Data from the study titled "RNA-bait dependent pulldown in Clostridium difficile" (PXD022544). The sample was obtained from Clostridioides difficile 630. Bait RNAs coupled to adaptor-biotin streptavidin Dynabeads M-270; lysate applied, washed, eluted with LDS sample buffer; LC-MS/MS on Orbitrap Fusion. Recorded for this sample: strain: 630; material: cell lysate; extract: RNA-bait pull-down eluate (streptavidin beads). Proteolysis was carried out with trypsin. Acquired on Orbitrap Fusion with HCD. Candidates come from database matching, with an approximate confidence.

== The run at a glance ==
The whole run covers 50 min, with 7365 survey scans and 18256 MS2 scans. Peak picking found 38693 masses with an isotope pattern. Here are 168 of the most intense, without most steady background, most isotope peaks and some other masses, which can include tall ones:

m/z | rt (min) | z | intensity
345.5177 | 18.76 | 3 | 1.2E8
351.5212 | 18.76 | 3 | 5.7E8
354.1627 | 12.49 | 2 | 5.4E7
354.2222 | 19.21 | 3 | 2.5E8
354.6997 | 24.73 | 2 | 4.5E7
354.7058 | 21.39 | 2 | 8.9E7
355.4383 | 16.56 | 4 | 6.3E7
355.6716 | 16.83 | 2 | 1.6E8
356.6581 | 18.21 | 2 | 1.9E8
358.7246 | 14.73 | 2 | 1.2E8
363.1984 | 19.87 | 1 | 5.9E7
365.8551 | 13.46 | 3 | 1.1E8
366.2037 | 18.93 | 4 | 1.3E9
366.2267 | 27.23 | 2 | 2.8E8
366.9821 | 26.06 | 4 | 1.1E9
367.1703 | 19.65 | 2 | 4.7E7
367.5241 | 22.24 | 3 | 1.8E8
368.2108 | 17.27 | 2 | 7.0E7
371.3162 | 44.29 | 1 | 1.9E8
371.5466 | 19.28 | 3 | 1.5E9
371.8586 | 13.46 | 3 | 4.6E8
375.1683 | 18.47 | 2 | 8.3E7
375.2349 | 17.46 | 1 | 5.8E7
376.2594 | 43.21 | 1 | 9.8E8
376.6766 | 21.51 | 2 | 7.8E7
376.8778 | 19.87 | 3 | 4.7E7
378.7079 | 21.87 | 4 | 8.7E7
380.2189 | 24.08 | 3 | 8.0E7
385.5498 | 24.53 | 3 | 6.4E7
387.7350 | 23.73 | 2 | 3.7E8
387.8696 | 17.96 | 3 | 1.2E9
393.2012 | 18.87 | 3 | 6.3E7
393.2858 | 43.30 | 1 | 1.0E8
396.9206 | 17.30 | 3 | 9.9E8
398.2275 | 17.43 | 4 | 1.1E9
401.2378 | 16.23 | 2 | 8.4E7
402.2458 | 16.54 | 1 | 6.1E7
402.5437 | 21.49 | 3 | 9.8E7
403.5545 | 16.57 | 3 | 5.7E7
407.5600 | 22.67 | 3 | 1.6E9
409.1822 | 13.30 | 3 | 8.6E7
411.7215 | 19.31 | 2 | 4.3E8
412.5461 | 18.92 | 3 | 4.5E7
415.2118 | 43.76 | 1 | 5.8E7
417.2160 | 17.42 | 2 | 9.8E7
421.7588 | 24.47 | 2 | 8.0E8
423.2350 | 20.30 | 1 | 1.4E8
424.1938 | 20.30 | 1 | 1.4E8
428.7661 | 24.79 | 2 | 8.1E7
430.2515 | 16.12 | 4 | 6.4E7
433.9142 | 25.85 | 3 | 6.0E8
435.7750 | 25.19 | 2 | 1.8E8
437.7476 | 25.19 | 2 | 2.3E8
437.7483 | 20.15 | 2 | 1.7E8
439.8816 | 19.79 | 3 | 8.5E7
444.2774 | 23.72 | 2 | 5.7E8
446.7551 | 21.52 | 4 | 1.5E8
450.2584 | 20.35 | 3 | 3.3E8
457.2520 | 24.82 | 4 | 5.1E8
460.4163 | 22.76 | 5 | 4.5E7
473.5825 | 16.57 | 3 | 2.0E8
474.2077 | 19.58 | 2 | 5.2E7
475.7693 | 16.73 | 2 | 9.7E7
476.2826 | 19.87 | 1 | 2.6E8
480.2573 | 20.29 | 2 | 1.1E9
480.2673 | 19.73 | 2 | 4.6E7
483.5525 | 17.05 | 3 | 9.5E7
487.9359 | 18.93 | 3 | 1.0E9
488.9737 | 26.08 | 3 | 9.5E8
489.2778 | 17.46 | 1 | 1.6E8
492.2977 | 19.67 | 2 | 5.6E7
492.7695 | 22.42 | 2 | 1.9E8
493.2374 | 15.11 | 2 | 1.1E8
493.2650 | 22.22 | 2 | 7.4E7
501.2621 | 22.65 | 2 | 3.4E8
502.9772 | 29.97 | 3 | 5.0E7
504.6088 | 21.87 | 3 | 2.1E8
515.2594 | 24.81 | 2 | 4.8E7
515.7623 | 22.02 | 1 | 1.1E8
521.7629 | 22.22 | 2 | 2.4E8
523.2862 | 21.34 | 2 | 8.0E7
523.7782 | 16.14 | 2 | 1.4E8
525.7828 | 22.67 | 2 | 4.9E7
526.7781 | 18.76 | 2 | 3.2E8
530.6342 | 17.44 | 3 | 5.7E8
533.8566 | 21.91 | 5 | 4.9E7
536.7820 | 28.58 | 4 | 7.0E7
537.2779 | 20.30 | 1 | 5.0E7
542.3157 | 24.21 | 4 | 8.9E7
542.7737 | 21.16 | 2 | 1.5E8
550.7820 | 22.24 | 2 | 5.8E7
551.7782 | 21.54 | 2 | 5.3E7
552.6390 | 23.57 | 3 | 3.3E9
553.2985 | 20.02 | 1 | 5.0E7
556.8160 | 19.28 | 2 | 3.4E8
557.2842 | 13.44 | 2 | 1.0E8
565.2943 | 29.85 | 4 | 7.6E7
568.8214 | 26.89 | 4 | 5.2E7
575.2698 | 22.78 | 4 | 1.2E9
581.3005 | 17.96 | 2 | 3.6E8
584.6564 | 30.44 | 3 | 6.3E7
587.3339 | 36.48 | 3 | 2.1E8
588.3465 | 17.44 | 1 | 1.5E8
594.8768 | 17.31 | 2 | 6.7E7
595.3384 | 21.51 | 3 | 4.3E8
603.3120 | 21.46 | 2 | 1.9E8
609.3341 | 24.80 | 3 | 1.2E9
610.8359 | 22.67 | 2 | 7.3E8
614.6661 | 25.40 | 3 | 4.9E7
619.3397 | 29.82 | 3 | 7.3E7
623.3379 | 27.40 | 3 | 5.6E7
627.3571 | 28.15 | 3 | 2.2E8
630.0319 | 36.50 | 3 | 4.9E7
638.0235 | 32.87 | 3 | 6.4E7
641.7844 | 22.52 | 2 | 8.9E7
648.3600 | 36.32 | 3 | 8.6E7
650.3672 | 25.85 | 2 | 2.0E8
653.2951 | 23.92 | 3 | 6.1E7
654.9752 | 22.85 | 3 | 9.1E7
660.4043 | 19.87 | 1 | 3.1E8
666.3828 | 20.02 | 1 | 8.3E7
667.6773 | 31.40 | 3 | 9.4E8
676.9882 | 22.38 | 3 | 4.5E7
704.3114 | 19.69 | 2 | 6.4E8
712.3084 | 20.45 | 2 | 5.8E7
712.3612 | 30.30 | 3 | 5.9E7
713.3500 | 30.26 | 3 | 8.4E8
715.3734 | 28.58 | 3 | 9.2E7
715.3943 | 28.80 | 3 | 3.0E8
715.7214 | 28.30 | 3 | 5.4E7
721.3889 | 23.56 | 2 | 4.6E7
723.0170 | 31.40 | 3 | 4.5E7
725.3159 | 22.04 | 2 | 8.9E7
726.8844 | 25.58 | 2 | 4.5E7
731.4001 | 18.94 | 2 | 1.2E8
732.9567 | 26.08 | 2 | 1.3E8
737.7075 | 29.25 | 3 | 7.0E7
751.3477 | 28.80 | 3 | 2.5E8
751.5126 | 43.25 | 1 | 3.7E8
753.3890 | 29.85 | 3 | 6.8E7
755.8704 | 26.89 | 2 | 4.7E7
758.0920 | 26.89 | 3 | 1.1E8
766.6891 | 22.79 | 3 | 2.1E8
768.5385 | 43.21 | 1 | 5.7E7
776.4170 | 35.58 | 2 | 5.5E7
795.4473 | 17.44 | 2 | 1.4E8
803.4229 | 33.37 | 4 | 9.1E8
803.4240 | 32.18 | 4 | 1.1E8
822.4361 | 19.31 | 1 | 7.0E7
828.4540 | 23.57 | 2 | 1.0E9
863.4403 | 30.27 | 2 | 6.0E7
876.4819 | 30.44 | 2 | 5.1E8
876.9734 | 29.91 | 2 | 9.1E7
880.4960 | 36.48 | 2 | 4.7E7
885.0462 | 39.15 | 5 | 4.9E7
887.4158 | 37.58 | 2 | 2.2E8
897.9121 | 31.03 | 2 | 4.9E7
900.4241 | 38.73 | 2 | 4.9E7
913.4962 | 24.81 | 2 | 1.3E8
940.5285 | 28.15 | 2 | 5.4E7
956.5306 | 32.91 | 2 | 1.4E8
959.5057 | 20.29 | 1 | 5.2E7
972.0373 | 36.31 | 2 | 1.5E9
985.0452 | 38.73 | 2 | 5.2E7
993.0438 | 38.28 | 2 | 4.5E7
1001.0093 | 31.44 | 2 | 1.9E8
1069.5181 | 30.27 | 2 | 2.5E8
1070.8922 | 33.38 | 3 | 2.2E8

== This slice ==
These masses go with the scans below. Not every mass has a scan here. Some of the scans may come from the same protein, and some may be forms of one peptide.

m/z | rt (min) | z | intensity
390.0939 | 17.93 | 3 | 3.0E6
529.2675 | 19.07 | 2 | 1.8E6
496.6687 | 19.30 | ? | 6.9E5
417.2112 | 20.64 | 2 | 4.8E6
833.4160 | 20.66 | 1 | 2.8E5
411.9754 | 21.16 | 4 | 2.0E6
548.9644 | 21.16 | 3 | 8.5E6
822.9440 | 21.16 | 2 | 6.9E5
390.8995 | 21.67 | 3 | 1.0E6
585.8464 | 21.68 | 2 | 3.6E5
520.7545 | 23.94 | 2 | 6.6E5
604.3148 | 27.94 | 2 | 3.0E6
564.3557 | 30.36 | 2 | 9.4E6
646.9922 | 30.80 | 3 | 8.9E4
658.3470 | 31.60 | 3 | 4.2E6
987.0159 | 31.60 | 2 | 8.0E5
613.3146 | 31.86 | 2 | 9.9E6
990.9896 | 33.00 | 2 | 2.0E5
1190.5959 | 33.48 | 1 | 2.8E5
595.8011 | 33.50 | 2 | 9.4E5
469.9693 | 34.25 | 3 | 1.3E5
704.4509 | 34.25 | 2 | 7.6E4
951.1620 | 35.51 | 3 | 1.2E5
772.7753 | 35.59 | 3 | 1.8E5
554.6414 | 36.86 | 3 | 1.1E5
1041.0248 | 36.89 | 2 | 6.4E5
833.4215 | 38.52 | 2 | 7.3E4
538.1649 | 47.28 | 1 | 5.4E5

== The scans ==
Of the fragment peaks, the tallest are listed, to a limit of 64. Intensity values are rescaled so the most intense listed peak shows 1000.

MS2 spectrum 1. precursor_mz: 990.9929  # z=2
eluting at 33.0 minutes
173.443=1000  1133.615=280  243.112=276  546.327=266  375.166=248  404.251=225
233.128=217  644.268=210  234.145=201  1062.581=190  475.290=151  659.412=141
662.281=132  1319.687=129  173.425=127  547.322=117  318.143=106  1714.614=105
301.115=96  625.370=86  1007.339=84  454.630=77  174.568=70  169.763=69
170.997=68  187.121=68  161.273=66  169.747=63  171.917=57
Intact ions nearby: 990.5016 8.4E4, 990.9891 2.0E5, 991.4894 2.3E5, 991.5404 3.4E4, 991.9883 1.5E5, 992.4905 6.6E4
Rank 1: [+42.0106]-AFGGADTWATSNTIAAGISK
Conf.: very likely
Alternative assignments: none
Fragment annotation:
a2	233.128
y2	234.145
b2-H2O	243.112
int GGAD	301.115
b3	318.143
b4	375.166
y4	404.251
y5	475.290
y6	546.327
b7-H2O	644.268
y7	659.412
b7	662.281
y11	1062.581
y12	1133.615
y13	1319.687

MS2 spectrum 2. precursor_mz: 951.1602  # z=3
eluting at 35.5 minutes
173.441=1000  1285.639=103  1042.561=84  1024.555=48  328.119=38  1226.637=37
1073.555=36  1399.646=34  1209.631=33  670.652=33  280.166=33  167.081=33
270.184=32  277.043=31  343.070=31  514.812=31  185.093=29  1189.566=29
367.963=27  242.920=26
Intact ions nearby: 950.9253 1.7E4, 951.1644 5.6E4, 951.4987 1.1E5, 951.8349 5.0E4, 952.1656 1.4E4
Rank 1: ETGTLIRDGVPSILNPDDANALEEALK
Conf.: toss-up
Alternative assignments: none
Fragment annotation:
int PDD	328.119
b10-H2O	1024.555
b10	1042.561
y10	1073.555
b12-NH3	1209.631
b12	1226.637
y12	1285.639

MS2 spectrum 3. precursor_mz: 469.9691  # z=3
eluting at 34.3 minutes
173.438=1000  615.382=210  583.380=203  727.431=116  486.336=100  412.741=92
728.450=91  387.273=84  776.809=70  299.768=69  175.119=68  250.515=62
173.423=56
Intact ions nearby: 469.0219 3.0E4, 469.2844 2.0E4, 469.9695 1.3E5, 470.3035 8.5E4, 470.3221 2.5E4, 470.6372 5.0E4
Rank 1: KVEILPLEVIVR
Conf.: very likely
Alternative assignments: none
Fragment annotation:
y1	175.119
y3	387.273
y4	486.336
b5	583.380
y5	615.382

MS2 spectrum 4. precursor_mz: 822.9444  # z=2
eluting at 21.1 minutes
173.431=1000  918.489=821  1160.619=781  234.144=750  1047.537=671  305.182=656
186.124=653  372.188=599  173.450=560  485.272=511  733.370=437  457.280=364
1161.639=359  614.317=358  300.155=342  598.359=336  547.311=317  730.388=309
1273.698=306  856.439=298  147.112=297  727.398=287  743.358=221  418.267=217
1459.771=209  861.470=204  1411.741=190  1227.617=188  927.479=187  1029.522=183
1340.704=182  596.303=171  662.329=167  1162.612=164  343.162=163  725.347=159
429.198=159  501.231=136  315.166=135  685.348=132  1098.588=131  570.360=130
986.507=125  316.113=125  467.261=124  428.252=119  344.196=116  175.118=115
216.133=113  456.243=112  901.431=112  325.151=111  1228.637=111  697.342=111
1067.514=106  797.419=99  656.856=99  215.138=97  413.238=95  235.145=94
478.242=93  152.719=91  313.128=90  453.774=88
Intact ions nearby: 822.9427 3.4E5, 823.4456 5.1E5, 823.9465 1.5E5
Rank 1: GKGEILEGKADEIASK
Conf.: near certain
Alternative assignments: none
Fragment annotation:
y1	147.112
b2	186.124
y2-H2O	216.133
y2	234.144
int GEI	300.155
y3	305.182
int KGE	315.166
int ADE	316.113
a4	344.196
b4	372.188
int GEIL	413.238
y4	418.267
int KGEI	428.252
int ADEI	429.198
a5	457.280
b5-H2O	467.261
b5	485.272
y5	547.311
a6	570.360
b6	598.359
b12++	614.317
y6	662.329
b7	727.398
y14++	730.388
y7	733.370
y8	861.470
y9	918.489
y10-H2O	1029.522
y10	1047.537
b11	1098.588
y11	1160.619
b12	1227.617
y12	1273.698
b13	1340.704
b14	1411.741
y14	1459.771

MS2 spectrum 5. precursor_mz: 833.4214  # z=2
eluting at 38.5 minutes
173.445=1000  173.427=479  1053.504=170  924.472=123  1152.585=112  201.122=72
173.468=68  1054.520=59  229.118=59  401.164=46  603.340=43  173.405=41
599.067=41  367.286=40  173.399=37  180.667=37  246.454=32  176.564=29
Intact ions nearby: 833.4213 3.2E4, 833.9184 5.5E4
Rank 1: DLGDLVEGYTEVLSR
Conf.: very likely
Alternative assignments: none
Fragment annotation:
a2	201.122
b2	229.118
b4	401.164
y5	603.340
y8	924.472
y9	1053.504
y10	1152.585

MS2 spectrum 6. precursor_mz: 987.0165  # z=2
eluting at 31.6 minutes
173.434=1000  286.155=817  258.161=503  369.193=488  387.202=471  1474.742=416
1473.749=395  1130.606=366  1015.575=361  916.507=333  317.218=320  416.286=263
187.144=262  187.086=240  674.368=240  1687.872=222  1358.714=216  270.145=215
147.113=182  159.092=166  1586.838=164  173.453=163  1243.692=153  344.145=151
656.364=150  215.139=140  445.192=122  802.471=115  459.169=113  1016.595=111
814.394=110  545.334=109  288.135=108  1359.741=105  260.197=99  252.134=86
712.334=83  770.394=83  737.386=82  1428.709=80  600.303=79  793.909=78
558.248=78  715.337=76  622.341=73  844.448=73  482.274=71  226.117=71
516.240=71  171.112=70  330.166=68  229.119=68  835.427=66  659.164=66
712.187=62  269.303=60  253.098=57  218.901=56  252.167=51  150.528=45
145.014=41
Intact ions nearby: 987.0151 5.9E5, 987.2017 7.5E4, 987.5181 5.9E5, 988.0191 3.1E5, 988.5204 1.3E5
Rank 1: VWTIDDLDVNKEEVGLK
Conf.: near certain
Alternative assignments: none
Fragment annotation:
y1	147.113
imm. W	159.092
int GL	171.112
int TI-CO	187.144
int TI	215.139
int ID	229.119
a2	258.161
y2	260.197
b2	286.155
int WT	288.135
y3	317.218
int TID	330.166
int IDD	344.145
b3-H2O	369.193
b3	387.202
y4	416.286
int TIDD	445.192
int DDLD	459.169
b4-H2O	482.274
y5	545.334
y11++	622.341
y6-H2O	656.364
y6	674.368
b6-H2O	712.334
y13++	737.386
y14++	793.909
y7	802.471
y15-H2O++	835.427
y15++	844.448
y8	916.507
y9	1015.575
y10	1130.606
y11	1243.692
y12	1358.714
b12	1428.709
y13	1473.749
y13 isotope	1474.742
y14	1586.838
y15	1687.872

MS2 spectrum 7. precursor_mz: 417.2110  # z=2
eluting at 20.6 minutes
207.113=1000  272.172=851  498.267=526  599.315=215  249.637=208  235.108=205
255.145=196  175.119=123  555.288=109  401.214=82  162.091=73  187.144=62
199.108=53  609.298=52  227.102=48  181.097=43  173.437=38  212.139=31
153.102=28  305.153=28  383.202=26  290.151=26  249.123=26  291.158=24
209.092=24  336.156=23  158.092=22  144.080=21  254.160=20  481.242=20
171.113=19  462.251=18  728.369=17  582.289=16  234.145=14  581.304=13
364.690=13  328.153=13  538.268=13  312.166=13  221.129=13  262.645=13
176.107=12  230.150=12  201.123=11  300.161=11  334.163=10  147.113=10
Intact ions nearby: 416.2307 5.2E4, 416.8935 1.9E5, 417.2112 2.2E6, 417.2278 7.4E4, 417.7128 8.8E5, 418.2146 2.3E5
Rank 1: SFTPEPR
Conf.: near certain
Alternative assignments: none
Fragment annotation:
y1-NH3	158.092
int TP-CO	171.113
y1	175.119
int TP-H2O	181.097
int TP	199.108
a2	207.113
int PE-H2O	209.092
int FT-CO	221.129
int PE	227.102
b2	235.108
int FT	249.123
y4++	249.637
y2-H2O	254.160
y2-NH3	255.145
y2	272.172
y5-H2O++	291.158
y5++	300.161
int TPE	328.153
b3	336.156
y6-H2O++	364.690
y3-H2O	383.202
y3	401.214
y4-NH3	481.242
y4	498.267
y5-H2O	581.304
y5-NH3	582.289
y5	599.315
y6-H2O	728.369

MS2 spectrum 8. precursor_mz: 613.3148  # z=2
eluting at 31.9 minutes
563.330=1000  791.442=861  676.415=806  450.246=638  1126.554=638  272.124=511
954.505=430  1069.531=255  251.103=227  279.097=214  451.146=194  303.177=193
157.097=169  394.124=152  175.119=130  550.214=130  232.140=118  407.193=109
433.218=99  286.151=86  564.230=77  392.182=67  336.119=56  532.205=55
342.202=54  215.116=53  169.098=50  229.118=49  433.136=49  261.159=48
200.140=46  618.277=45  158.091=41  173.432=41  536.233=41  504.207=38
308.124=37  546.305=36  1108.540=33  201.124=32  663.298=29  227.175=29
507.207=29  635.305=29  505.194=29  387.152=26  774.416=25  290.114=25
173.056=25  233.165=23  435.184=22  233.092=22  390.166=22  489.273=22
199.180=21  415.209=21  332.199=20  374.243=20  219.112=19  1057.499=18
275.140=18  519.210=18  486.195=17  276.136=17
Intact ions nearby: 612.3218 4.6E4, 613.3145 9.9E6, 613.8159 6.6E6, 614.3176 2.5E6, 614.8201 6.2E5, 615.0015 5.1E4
Rank 1: VGDYDIIFAGR
Conf.: near certain
Alternative assignments: none
Fragment annotation:
b2	157.097
y1-NH3	158.091
int GD	173.056
y1	175.119
int II-CO	199.180
int DI-CO	201.124
y2-NH3	215.116
int FA	219.112
int II	227.175
int DI	229.118
y2	232.140
int IF-CO	233.165
int DY-CO	251.103
int IF	261.159
b3	272.124
int FAG	276.136
int DY	279.097
y3-NH3	286.151
y3	303.177
int IFA	332.199
int GDY	336.119
int DII	342.202
int IIF	374.243
int YDI	392.182
int DYD	394.124
a4	407.193
y4-NH3	433.218
b4	435.184
y4	450.246
int GDYD	451.146
int DIIF	489.273
int DYDI	507.207
b5-H2O	532.205
y5-NH3	546.305
b5	550.214
y5	563.330
a6	635.305
b6	663.298
y6	676.415
y7-NH3	774.416
y7	791.442
y8	954.505
y9	1069.531
y10-H2O	1108.540
y10	1126.554

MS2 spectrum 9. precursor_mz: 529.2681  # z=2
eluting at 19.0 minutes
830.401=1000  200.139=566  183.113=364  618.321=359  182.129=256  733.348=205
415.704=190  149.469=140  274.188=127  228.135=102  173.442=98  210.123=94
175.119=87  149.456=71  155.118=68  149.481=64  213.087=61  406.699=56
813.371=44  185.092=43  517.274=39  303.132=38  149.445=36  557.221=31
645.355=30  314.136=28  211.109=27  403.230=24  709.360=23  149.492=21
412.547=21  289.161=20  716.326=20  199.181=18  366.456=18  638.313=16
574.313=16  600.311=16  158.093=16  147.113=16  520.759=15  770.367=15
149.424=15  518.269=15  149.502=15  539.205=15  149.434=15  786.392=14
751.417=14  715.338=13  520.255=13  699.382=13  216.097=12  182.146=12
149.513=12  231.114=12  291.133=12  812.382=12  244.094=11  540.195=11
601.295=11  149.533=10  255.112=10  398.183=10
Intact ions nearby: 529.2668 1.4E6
Rank 1: QVPDTNEVR
Conf.: near certain
Alternative assignments: none
Fragment annotation:
y1-NH3	158.093
y1	175.119
int PD-CO	185.092
a2	200.139
b2-H2O	210.123
b2-NH3	211.109
int PD	213.087
int TN	216.097
b2	228.135
int NE	244.094
y2	274.188
int PDT	314.136
y3	403.230
y7-H2O++	406.699
y7++	415.704
y4	517.274
precursor-NH3++	520.759
int PDTNE	557.221
y5-H2O	600.311
y5-NH3	601.295
y5	618.321
y6-H2O	715.338
y6-NH3	716.326
y6	733.348
y7-NH3	813.371
y7	830.401

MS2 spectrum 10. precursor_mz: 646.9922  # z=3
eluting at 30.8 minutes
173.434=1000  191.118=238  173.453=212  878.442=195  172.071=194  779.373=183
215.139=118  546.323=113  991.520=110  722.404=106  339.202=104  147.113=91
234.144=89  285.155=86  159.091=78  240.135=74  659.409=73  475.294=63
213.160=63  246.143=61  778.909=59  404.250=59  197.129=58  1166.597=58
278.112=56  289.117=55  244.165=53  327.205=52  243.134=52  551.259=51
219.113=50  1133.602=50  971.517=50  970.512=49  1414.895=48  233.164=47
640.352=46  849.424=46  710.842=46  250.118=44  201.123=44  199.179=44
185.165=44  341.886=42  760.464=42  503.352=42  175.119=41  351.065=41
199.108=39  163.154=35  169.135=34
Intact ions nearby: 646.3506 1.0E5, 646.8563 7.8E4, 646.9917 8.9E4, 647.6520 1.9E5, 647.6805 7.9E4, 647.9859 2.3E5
Against scan 1, the neutral mass is about 42.02 Da lighter. The peaks in common include scan 1's y2, y4, y5, y6, y7 and y12.
Rank 1: AFGGADTWATSNTIAAGISK
Conf.: very likely
Alternative assignments: none
Fragment annotation:
y1	147.113
imm. W	159.091
a2	191.118
b2	219.113
y2	234.144
y4	404.250
y5	475.294
y6	546.323
y7	659.409
y8	760.464
y12	1133.602

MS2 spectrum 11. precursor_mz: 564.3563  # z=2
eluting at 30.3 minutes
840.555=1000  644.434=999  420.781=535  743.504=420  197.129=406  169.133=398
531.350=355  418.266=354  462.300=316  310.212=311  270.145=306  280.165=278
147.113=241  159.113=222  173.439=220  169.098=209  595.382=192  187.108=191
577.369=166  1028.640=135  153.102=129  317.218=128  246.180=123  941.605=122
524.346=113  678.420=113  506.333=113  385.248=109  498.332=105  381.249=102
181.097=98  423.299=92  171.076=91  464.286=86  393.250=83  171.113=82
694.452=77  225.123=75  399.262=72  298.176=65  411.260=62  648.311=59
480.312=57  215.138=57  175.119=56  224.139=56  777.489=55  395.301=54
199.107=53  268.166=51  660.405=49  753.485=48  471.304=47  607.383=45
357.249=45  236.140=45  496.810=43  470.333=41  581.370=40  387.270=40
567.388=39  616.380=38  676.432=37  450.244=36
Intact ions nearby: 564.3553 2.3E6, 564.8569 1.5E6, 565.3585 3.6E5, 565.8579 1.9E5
Rank 1: VSTPVLLTAVK
Conf.: near certain
Alternative assignments: none
Fragment annotation:
y1	147.113
a2	159.113
b2-H2O	169.098
int PV-CO	169.133
int AV	171.113
int TP-H2O	181.097
b2	187.108
int PV	197.129
int TP	199.107
int LT	215.138
y2	246.180
b3-H2O	270.145
int TPV-H2O	280.165
int TPV	298.176
int PVL	310.212
y3	317.218
int LTAV	385.248
int LLTA	399.262
int TPVL	411.260
y4	418.266
y8++	420.781
int PVLL	423.299
y9-H2O++	462.300
y9++	471.304
int PVLLT	524.346
y5	531.350
int PVLLTA	595.382
y6	644.434
y7	743.504
y8	840.555
y9	941.605
y10	1028.640

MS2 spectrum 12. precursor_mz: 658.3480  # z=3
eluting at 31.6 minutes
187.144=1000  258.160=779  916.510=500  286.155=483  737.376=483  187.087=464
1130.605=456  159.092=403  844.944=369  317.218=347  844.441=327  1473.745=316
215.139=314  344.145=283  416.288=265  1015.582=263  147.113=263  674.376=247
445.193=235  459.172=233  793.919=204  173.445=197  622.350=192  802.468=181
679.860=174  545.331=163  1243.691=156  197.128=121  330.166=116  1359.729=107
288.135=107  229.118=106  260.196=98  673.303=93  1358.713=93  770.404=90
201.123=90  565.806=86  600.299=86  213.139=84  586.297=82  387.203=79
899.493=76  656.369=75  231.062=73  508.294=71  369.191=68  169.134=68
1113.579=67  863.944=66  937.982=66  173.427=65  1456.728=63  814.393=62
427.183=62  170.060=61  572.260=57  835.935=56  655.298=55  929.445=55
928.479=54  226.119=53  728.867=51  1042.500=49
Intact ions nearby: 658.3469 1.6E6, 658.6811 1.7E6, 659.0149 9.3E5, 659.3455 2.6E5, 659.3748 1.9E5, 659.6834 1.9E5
Same neutral mass as scan 6, in a different charge state and at about the same time. Shared peaks include scan 6's y10, y11, y11++, y12, y13, y13++, y14++ and y15++.
Rank 1: VWTIDDLDVNKEEVGLK
Conf.: near certain
Alternative assignments: none
Fragment annotation:
y1	147.113
imm. W	159.092
int TI-CO	187.144
int TI-H2O	197.128
int ID-CO	201.123
int TI	215.139
int ID	229.118
int DD	231.062
a2	258.160
y2	260.196
b2	286.155
int WT	288.135
y3	317.218
int TID	330.166
int IDD	344.145
b3-H2O	369.191
b3	387.203
y4	416.288
int TIDD	445.193
int DDLD	459.172
y9++	508.294
y5	545.331
y10++	565.806
y11++	622.350
y6-H2O	656.369
y6	674.376
y12++	679.860
y13-NH3++	728.867
y13++	737.376
y14++	793.919
y7	802.468
y15-NH3++	835.935
y15++	844.441
y15++ isotope	844.944
y8	916.510
y16-H2O++	928.479
y9	1015.582
y10-NH3	1113.579
y10	1130.605
y11	1243.691
y12	1358.713
y13-NH3	1456.728
y13	1473.745

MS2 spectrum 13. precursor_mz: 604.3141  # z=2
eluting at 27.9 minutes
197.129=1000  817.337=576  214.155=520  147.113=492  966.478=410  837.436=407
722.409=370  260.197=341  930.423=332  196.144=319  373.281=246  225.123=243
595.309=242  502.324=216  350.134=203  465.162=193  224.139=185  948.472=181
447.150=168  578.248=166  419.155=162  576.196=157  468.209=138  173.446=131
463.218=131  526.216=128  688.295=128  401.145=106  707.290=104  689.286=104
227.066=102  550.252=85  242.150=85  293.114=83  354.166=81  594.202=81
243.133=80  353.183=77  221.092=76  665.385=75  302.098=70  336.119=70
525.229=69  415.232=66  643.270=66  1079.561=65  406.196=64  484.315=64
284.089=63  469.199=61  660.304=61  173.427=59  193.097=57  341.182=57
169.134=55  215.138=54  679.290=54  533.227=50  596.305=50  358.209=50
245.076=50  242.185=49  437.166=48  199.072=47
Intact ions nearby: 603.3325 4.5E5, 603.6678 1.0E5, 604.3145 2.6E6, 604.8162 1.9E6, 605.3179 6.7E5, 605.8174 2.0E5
Rank 1: QLEDGYELIK
Conf.: near certain
Alternative assignments: none
Fragment annotation:
y1	147.113
int GY-CO	193.097
a2	214.155
int LE-CO	215.138
int GY	221.092
b2-H2O	224.139
b2-NH3	225.123
int ED-H2O	227.066
b2	242.150
y2-H2O	242.185
int LE	243.133
int ED	245.076
y2	260.197
int EDG-H2O	284.089
int YE	293.114
int EDG	302.098
int DGY	336.119
int GYE	350.134
b3-H2O	353.183
b3-NH3	354.166
y3	373.281
int YEL	406.196
int GYEL	463.218
int EDGY	465.162
b4-H2O	468.209
y4-H2O	484.315
y4	502.324
b5-H2O	525.229
b5-NH3	526.216
precursor-H2O++	595.309
y5	665.385
b6-H2O	688.295
y6	722.409
b7-H2O	817.337
y7	837.436
b8-H2O	930.423
y8-H2O	948.472
y8	966.478
y9	1079.561

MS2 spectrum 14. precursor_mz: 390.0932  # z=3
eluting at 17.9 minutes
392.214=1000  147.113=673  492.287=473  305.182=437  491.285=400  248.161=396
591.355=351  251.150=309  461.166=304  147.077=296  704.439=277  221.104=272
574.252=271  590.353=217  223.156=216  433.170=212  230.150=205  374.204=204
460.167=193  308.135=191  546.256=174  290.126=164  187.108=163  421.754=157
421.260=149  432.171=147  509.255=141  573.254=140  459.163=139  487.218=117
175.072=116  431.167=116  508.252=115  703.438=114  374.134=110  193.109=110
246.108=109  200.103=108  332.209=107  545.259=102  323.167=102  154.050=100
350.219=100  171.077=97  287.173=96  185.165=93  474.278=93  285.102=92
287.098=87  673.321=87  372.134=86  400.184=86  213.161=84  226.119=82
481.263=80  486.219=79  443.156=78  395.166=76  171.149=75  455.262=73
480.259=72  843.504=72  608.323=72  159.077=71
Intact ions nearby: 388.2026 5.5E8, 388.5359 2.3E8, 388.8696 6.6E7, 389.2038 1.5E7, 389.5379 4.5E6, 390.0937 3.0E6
Rank 1: unknown

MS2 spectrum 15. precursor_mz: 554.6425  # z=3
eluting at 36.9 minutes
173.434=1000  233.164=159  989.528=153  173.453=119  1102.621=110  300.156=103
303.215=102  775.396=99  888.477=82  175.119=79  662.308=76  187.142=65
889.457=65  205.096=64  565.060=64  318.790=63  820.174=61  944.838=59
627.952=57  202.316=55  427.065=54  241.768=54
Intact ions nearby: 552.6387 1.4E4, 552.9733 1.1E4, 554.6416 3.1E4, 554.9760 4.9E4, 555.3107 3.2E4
Rank 1: IFGELITLLEDDKR
Conf.: near certain
Alternative assignments: none
Fragment annotation:
y1	175.119
a2	233.164
int GEL	300.156
y2	303.215
y5	662.308
y6	775.396
y7	888.477
y8	989.528
y9	1102.621

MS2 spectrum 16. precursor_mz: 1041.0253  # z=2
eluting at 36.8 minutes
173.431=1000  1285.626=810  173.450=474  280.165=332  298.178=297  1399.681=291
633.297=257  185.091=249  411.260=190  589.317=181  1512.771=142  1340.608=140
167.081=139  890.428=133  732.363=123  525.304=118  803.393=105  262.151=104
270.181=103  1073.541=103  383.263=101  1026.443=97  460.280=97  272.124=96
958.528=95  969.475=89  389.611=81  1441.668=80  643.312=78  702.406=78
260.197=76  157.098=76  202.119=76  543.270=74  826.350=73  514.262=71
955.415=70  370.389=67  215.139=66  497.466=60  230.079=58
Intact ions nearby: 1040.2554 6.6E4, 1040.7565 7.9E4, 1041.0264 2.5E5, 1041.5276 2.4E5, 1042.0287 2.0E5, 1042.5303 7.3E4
Rank 1: DGVPSILNPDDANALEEALK
Conf.: near certain
Alternative assignments: none
Fragment annotation:
y2	260.197
b3	272.124
int PSI-H2O	280.165
int PSI	298.178
int PSIL	411.260
y4	460.280
int PSILN	525.304
y5	589.317
y12++	643.312
y6	702.406
y9	958.528
y10	1073.541
y12	1285.626
y13	1399.681
y14	1512.771

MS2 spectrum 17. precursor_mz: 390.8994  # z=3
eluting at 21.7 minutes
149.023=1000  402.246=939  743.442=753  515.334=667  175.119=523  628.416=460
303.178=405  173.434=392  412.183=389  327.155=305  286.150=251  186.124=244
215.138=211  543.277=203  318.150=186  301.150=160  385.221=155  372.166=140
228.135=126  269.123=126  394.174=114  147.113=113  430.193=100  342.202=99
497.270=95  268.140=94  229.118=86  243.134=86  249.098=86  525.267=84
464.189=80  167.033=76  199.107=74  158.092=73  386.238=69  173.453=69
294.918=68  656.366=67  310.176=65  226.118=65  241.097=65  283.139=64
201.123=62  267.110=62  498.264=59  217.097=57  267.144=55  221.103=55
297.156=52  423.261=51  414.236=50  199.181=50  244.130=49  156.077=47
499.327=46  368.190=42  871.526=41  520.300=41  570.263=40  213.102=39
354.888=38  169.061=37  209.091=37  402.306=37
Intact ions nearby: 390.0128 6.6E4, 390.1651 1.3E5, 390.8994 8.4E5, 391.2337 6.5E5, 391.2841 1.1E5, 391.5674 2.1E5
Rank 1: IEGKDIIVQR
Conf.: near certain
Alternative assignments: none
Fragment annotation:
y1-NH3	158.092
y1	175.119
int GK	186.124
int DI-CO	201.123
a2	215.138
int VQ	228.135
int DI	229.118
b2	243.134
int KD	244.130
y2-NH3	286.150
int GKD	301.150
y2	303.178
int DII	342.202
y3	402.246
int GKDI	414.236
int EGKD	430.193
y4	515.334
y9-H2O++	520.300
b5-H2O	525.267
b5	543.277
y5	628.416
b6	656.366
y6	743.442

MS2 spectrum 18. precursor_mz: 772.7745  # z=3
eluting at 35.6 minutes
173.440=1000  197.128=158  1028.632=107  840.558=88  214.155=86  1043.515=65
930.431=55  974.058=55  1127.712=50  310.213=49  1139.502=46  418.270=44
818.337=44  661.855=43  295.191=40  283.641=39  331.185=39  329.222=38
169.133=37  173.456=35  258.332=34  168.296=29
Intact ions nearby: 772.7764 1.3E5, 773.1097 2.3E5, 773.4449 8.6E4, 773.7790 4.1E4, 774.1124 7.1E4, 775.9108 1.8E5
Against scan 11, this peptide measures about 1188.60 Da heavier. Shared peaks include scan 11's y4, y8 and y10.
Rank 1: QLEDGYELIKVSTPVLLTAVK
Conf.: toss-up
Alternative assignments: none
Fragment annotation:
a2	214.155
int PVL	310.213
y4	418.270
y8	840.558
b8-H2O	930.431
y10	1028.632
b9-H2O	1043.515
y11	1127.712

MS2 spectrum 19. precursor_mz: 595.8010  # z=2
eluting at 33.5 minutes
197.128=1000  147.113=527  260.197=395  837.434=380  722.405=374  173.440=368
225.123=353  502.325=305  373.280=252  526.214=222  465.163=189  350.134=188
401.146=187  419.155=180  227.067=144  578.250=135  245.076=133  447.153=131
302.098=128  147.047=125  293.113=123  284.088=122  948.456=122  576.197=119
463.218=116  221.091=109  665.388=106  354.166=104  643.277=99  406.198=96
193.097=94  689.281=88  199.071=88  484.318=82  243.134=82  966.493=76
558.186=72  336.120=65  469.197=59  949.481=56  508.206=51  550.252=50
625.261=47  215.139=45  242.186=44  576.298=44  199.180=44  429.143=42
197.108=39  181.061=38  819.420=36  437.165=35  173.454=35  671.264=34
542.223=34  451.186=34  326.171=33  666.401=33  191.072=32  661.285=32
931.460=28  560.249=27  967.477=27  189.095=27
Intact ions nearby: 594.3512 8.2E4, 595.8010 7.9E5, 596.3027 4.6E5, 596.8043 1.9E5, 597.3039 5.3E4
Against scan 13, this peptide measures about 17.03 Da lighter. Recurring here: that scan's y1, y2, y3, y4, y5, y6 and y7. Shifted by that mass: that scan's b2 to 225.123.
Rank 1: [-17.0265]-QLEDGYELIK
Conf.: near certain
Alternative assignments: none
Fragment annotation:
y1	147.113
int GY-CO	193.097
a2	197.128
int LE-CO	215.139
int GY	221.091
b2	225.123
int ED-H2O	227.067
y2-H2O	242.186
int LE	243.134
int ED	245.076
y2	260.197
int EDG-H2O	284.088
int YE	293.113
int EDG	302.098
a3	326.171
int DGY	336.120
int GYE	350.134
b3	354.166
y3	373.280
int YEL	406.198
b4-H2O	451.186
int GYEL	463.218
int EDGY	465.163
b4	469.197
y4-H2O	484.318
y4	502.325
b5-H2O	508.206
b5	526.214
a6	661.285
y5	665.388
b6-H2O	671.264
b6	689.281
y6	722.405
y7-H2O	819.420
y7	837.434
y8-H2O	948.456

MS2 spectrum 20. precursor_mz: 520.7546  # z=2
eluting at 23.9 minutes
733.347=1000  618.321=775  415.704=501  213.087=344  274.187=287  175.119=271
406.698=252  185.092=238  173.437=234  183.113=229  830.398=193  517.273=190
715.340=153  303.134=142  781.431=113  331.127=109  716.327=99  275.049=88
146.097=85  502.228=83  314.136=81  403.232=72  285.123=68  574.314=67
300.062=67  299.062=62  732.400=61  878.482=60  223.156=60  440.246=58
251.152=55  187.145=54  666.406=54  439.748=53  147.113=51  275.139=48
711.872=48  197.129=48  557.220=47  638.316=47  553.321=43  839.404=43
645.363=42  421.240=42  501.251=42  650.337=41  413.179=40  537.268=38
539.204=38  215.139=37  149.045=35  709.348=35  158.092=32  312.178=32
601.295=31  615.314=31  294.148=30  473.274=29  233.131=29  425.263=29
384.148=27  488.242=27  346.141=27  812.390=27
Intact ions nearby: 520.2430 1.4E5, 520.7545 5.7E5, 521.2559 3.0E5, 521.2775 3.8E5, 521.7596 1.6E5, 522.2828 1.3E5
Against scan 9, this peptide measures about 17.03 Da lighter. The peaks in common include that scan's y1, y2, y3, y4, y5, y6, y7 and y7++.
Rank 1: [-17.0265]-QVPDTNEVR
Conf.: near certain
Alternative assignments: none
Fragment annotation:
y1-NH3	158.092
y1	175.119
a2	183.113
int PD-CO	185.092
int VP	197.129
int PD	213.087
y2	274.187
int PDT	314.136
int DTN	331.127
y3	403.232
y7-H2O++	406.698
y7++	415.704
y4	517.273
int PDTNE	557.220
y5-NH3	601.295
y5	618.321
y6-H2O	715.340
y6-NH3	716.327
y6	733.347
y7-H2O	812.390
y7	830.398
Another precursor seems to contribute: YPDLQIHR [z=2] - y2 312.178, y3 425.263, y4 553.321, y5 666.406, y6 781.431, y7 878.482

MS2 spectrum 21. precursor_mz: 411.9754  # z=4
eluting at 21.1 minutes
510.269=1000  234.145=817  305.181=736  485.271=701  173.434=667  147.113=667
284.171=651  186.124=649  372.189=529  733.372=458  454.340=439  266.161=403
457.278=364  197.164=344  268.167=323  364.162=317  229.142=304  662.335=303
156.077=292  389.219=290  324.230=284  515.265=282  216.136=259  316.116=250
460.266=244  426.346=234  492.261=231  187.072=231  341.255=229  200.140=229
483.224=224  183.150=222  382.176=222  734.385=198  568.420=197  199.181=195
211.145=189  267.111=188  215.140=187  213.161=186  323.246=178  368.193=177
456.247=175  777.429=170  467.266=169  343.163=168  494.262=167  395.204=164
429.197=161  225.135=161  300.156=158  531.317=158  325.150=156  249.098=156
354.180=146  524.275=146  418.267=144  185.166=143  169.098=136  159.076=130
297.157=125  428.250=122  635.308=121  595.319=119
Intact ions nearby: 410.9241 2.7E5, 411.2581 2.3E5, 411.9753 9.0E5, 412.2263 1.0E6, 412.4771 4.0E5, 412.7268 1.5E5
The same neutral mass as scan 4, at another charge and at about the same time. Shared peaks include that scan's b4, b5, y1, y2, y3, y4, y6 and y7.
Rank 1: GKGEILEGKADEIASK
Conf.: near certain
Alternative assignments: none
Fragment annotation:
y1	147.113
b2-NH3	169.098
b2	186.124
y2-H2O	216.136
b3-H2O	225.135
y2	234.145
int GEI	300.156
y3	305.181
int ADE	316.116
b4-H2O	354.180
b4	372.189
y4	418.267
int KGEI	428.250
int ADEI	429.197
a5	457.278
b5-H2O	467.266
b5	485.271
y10-H2O++	515.265
y6	662.335
y7	733.372

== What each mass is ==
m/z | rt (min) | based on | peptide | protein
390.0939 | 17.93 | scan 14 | unknown | -
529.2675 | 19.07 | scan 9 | QVPDTNEVR | etfB1
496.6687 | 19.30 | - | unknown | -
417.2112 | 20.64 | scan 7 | SFTPEPR | etfB1
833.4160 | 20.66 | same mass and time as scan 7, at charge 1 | SFTPEPR | etfB1
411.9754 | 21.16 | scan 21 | GKGEILEGKADEIASK | etfB1
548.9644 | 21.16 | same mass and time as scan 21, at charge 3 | GKGEILEGKADEIASK | etfB1
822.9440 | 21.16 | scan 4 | GKGEILEGKADEIASK | etfB1
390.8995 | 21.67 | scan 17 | IEGKDIIVQR | etfB1
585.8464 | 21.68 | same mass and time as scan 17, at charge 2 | IEGKDIIVQR | etfB1
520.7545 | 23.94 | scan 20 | [-17.0265]-QVPDTNEVR | etfB1
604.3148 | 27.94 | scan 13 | QLEDGYELIK | etfB1
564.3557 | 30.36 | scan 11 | VSTPVLLTAVK | etfB1
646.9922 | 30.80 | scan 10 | AFGGADTWATSNTIAAGISK | etfB1
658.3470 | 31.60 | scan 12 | VWTIDDLDVNKEEVGLK | etfB1
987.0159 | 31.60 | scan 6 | VWTIDDLDVNKEEVGLK | etfB1
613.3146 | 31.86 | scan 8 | VGDYDIIFAGR | etfB1
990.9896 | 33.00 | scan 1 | [+42.0106]-AFGGADTWATSNTIAAGISK | etfB1
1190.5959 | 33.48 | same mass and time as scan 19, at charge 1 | [-17.0265]-QLEDGYELIK | etfB1
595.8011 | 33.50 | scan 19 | [-17.0265]-QLEDGYELIK | etfB1
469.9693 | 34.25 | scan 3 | KVEILPLEVIVR | purC
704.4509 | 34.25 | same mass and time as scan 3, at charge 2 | KVEILPLEVIVR | purC
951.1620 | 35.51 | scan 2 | ETGTLIRDGVPSILNPDDANALEEALK (uncertain) | etfB1, if the peptide is right
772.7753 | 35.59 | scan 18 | QLEDGYELIKVSTPVLLTAVK (uncertain) | etfB1, if the peptide is right
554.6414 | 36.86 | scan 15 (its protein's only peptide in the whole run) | IFGELITLLEDDKR | Restriction enzyme (Q188G1) (rests on one peptide)
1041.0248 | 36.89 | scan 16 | DGVPSILNPDDANALEEALK | etfB1
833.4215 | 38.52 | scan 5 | DLGDLVEGYTEVLSR | purC
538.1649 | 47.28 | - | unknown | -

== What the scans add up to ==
- Scans 1, 4, 6, 7, 8, 9, 10, 11, 12, 13, 16, 17, 19, 20 and 21: 10 peptides of Electron transfer flavoprotein small subunit (etfB1, Q188I4). These scans cover residues 9-17, 28-47, 89-119, 150-180, 203-219 and 228-250 of its 261 residues. Scans 2 and 18 may belong here too.
- Scans 3 and 5: 2 peptides of Phosphoribosylaminoimidazole-succinocarboxamide synthase (purC, Q18CV5). These scans cover residues 79-90 and 214-228 of its 232 residues.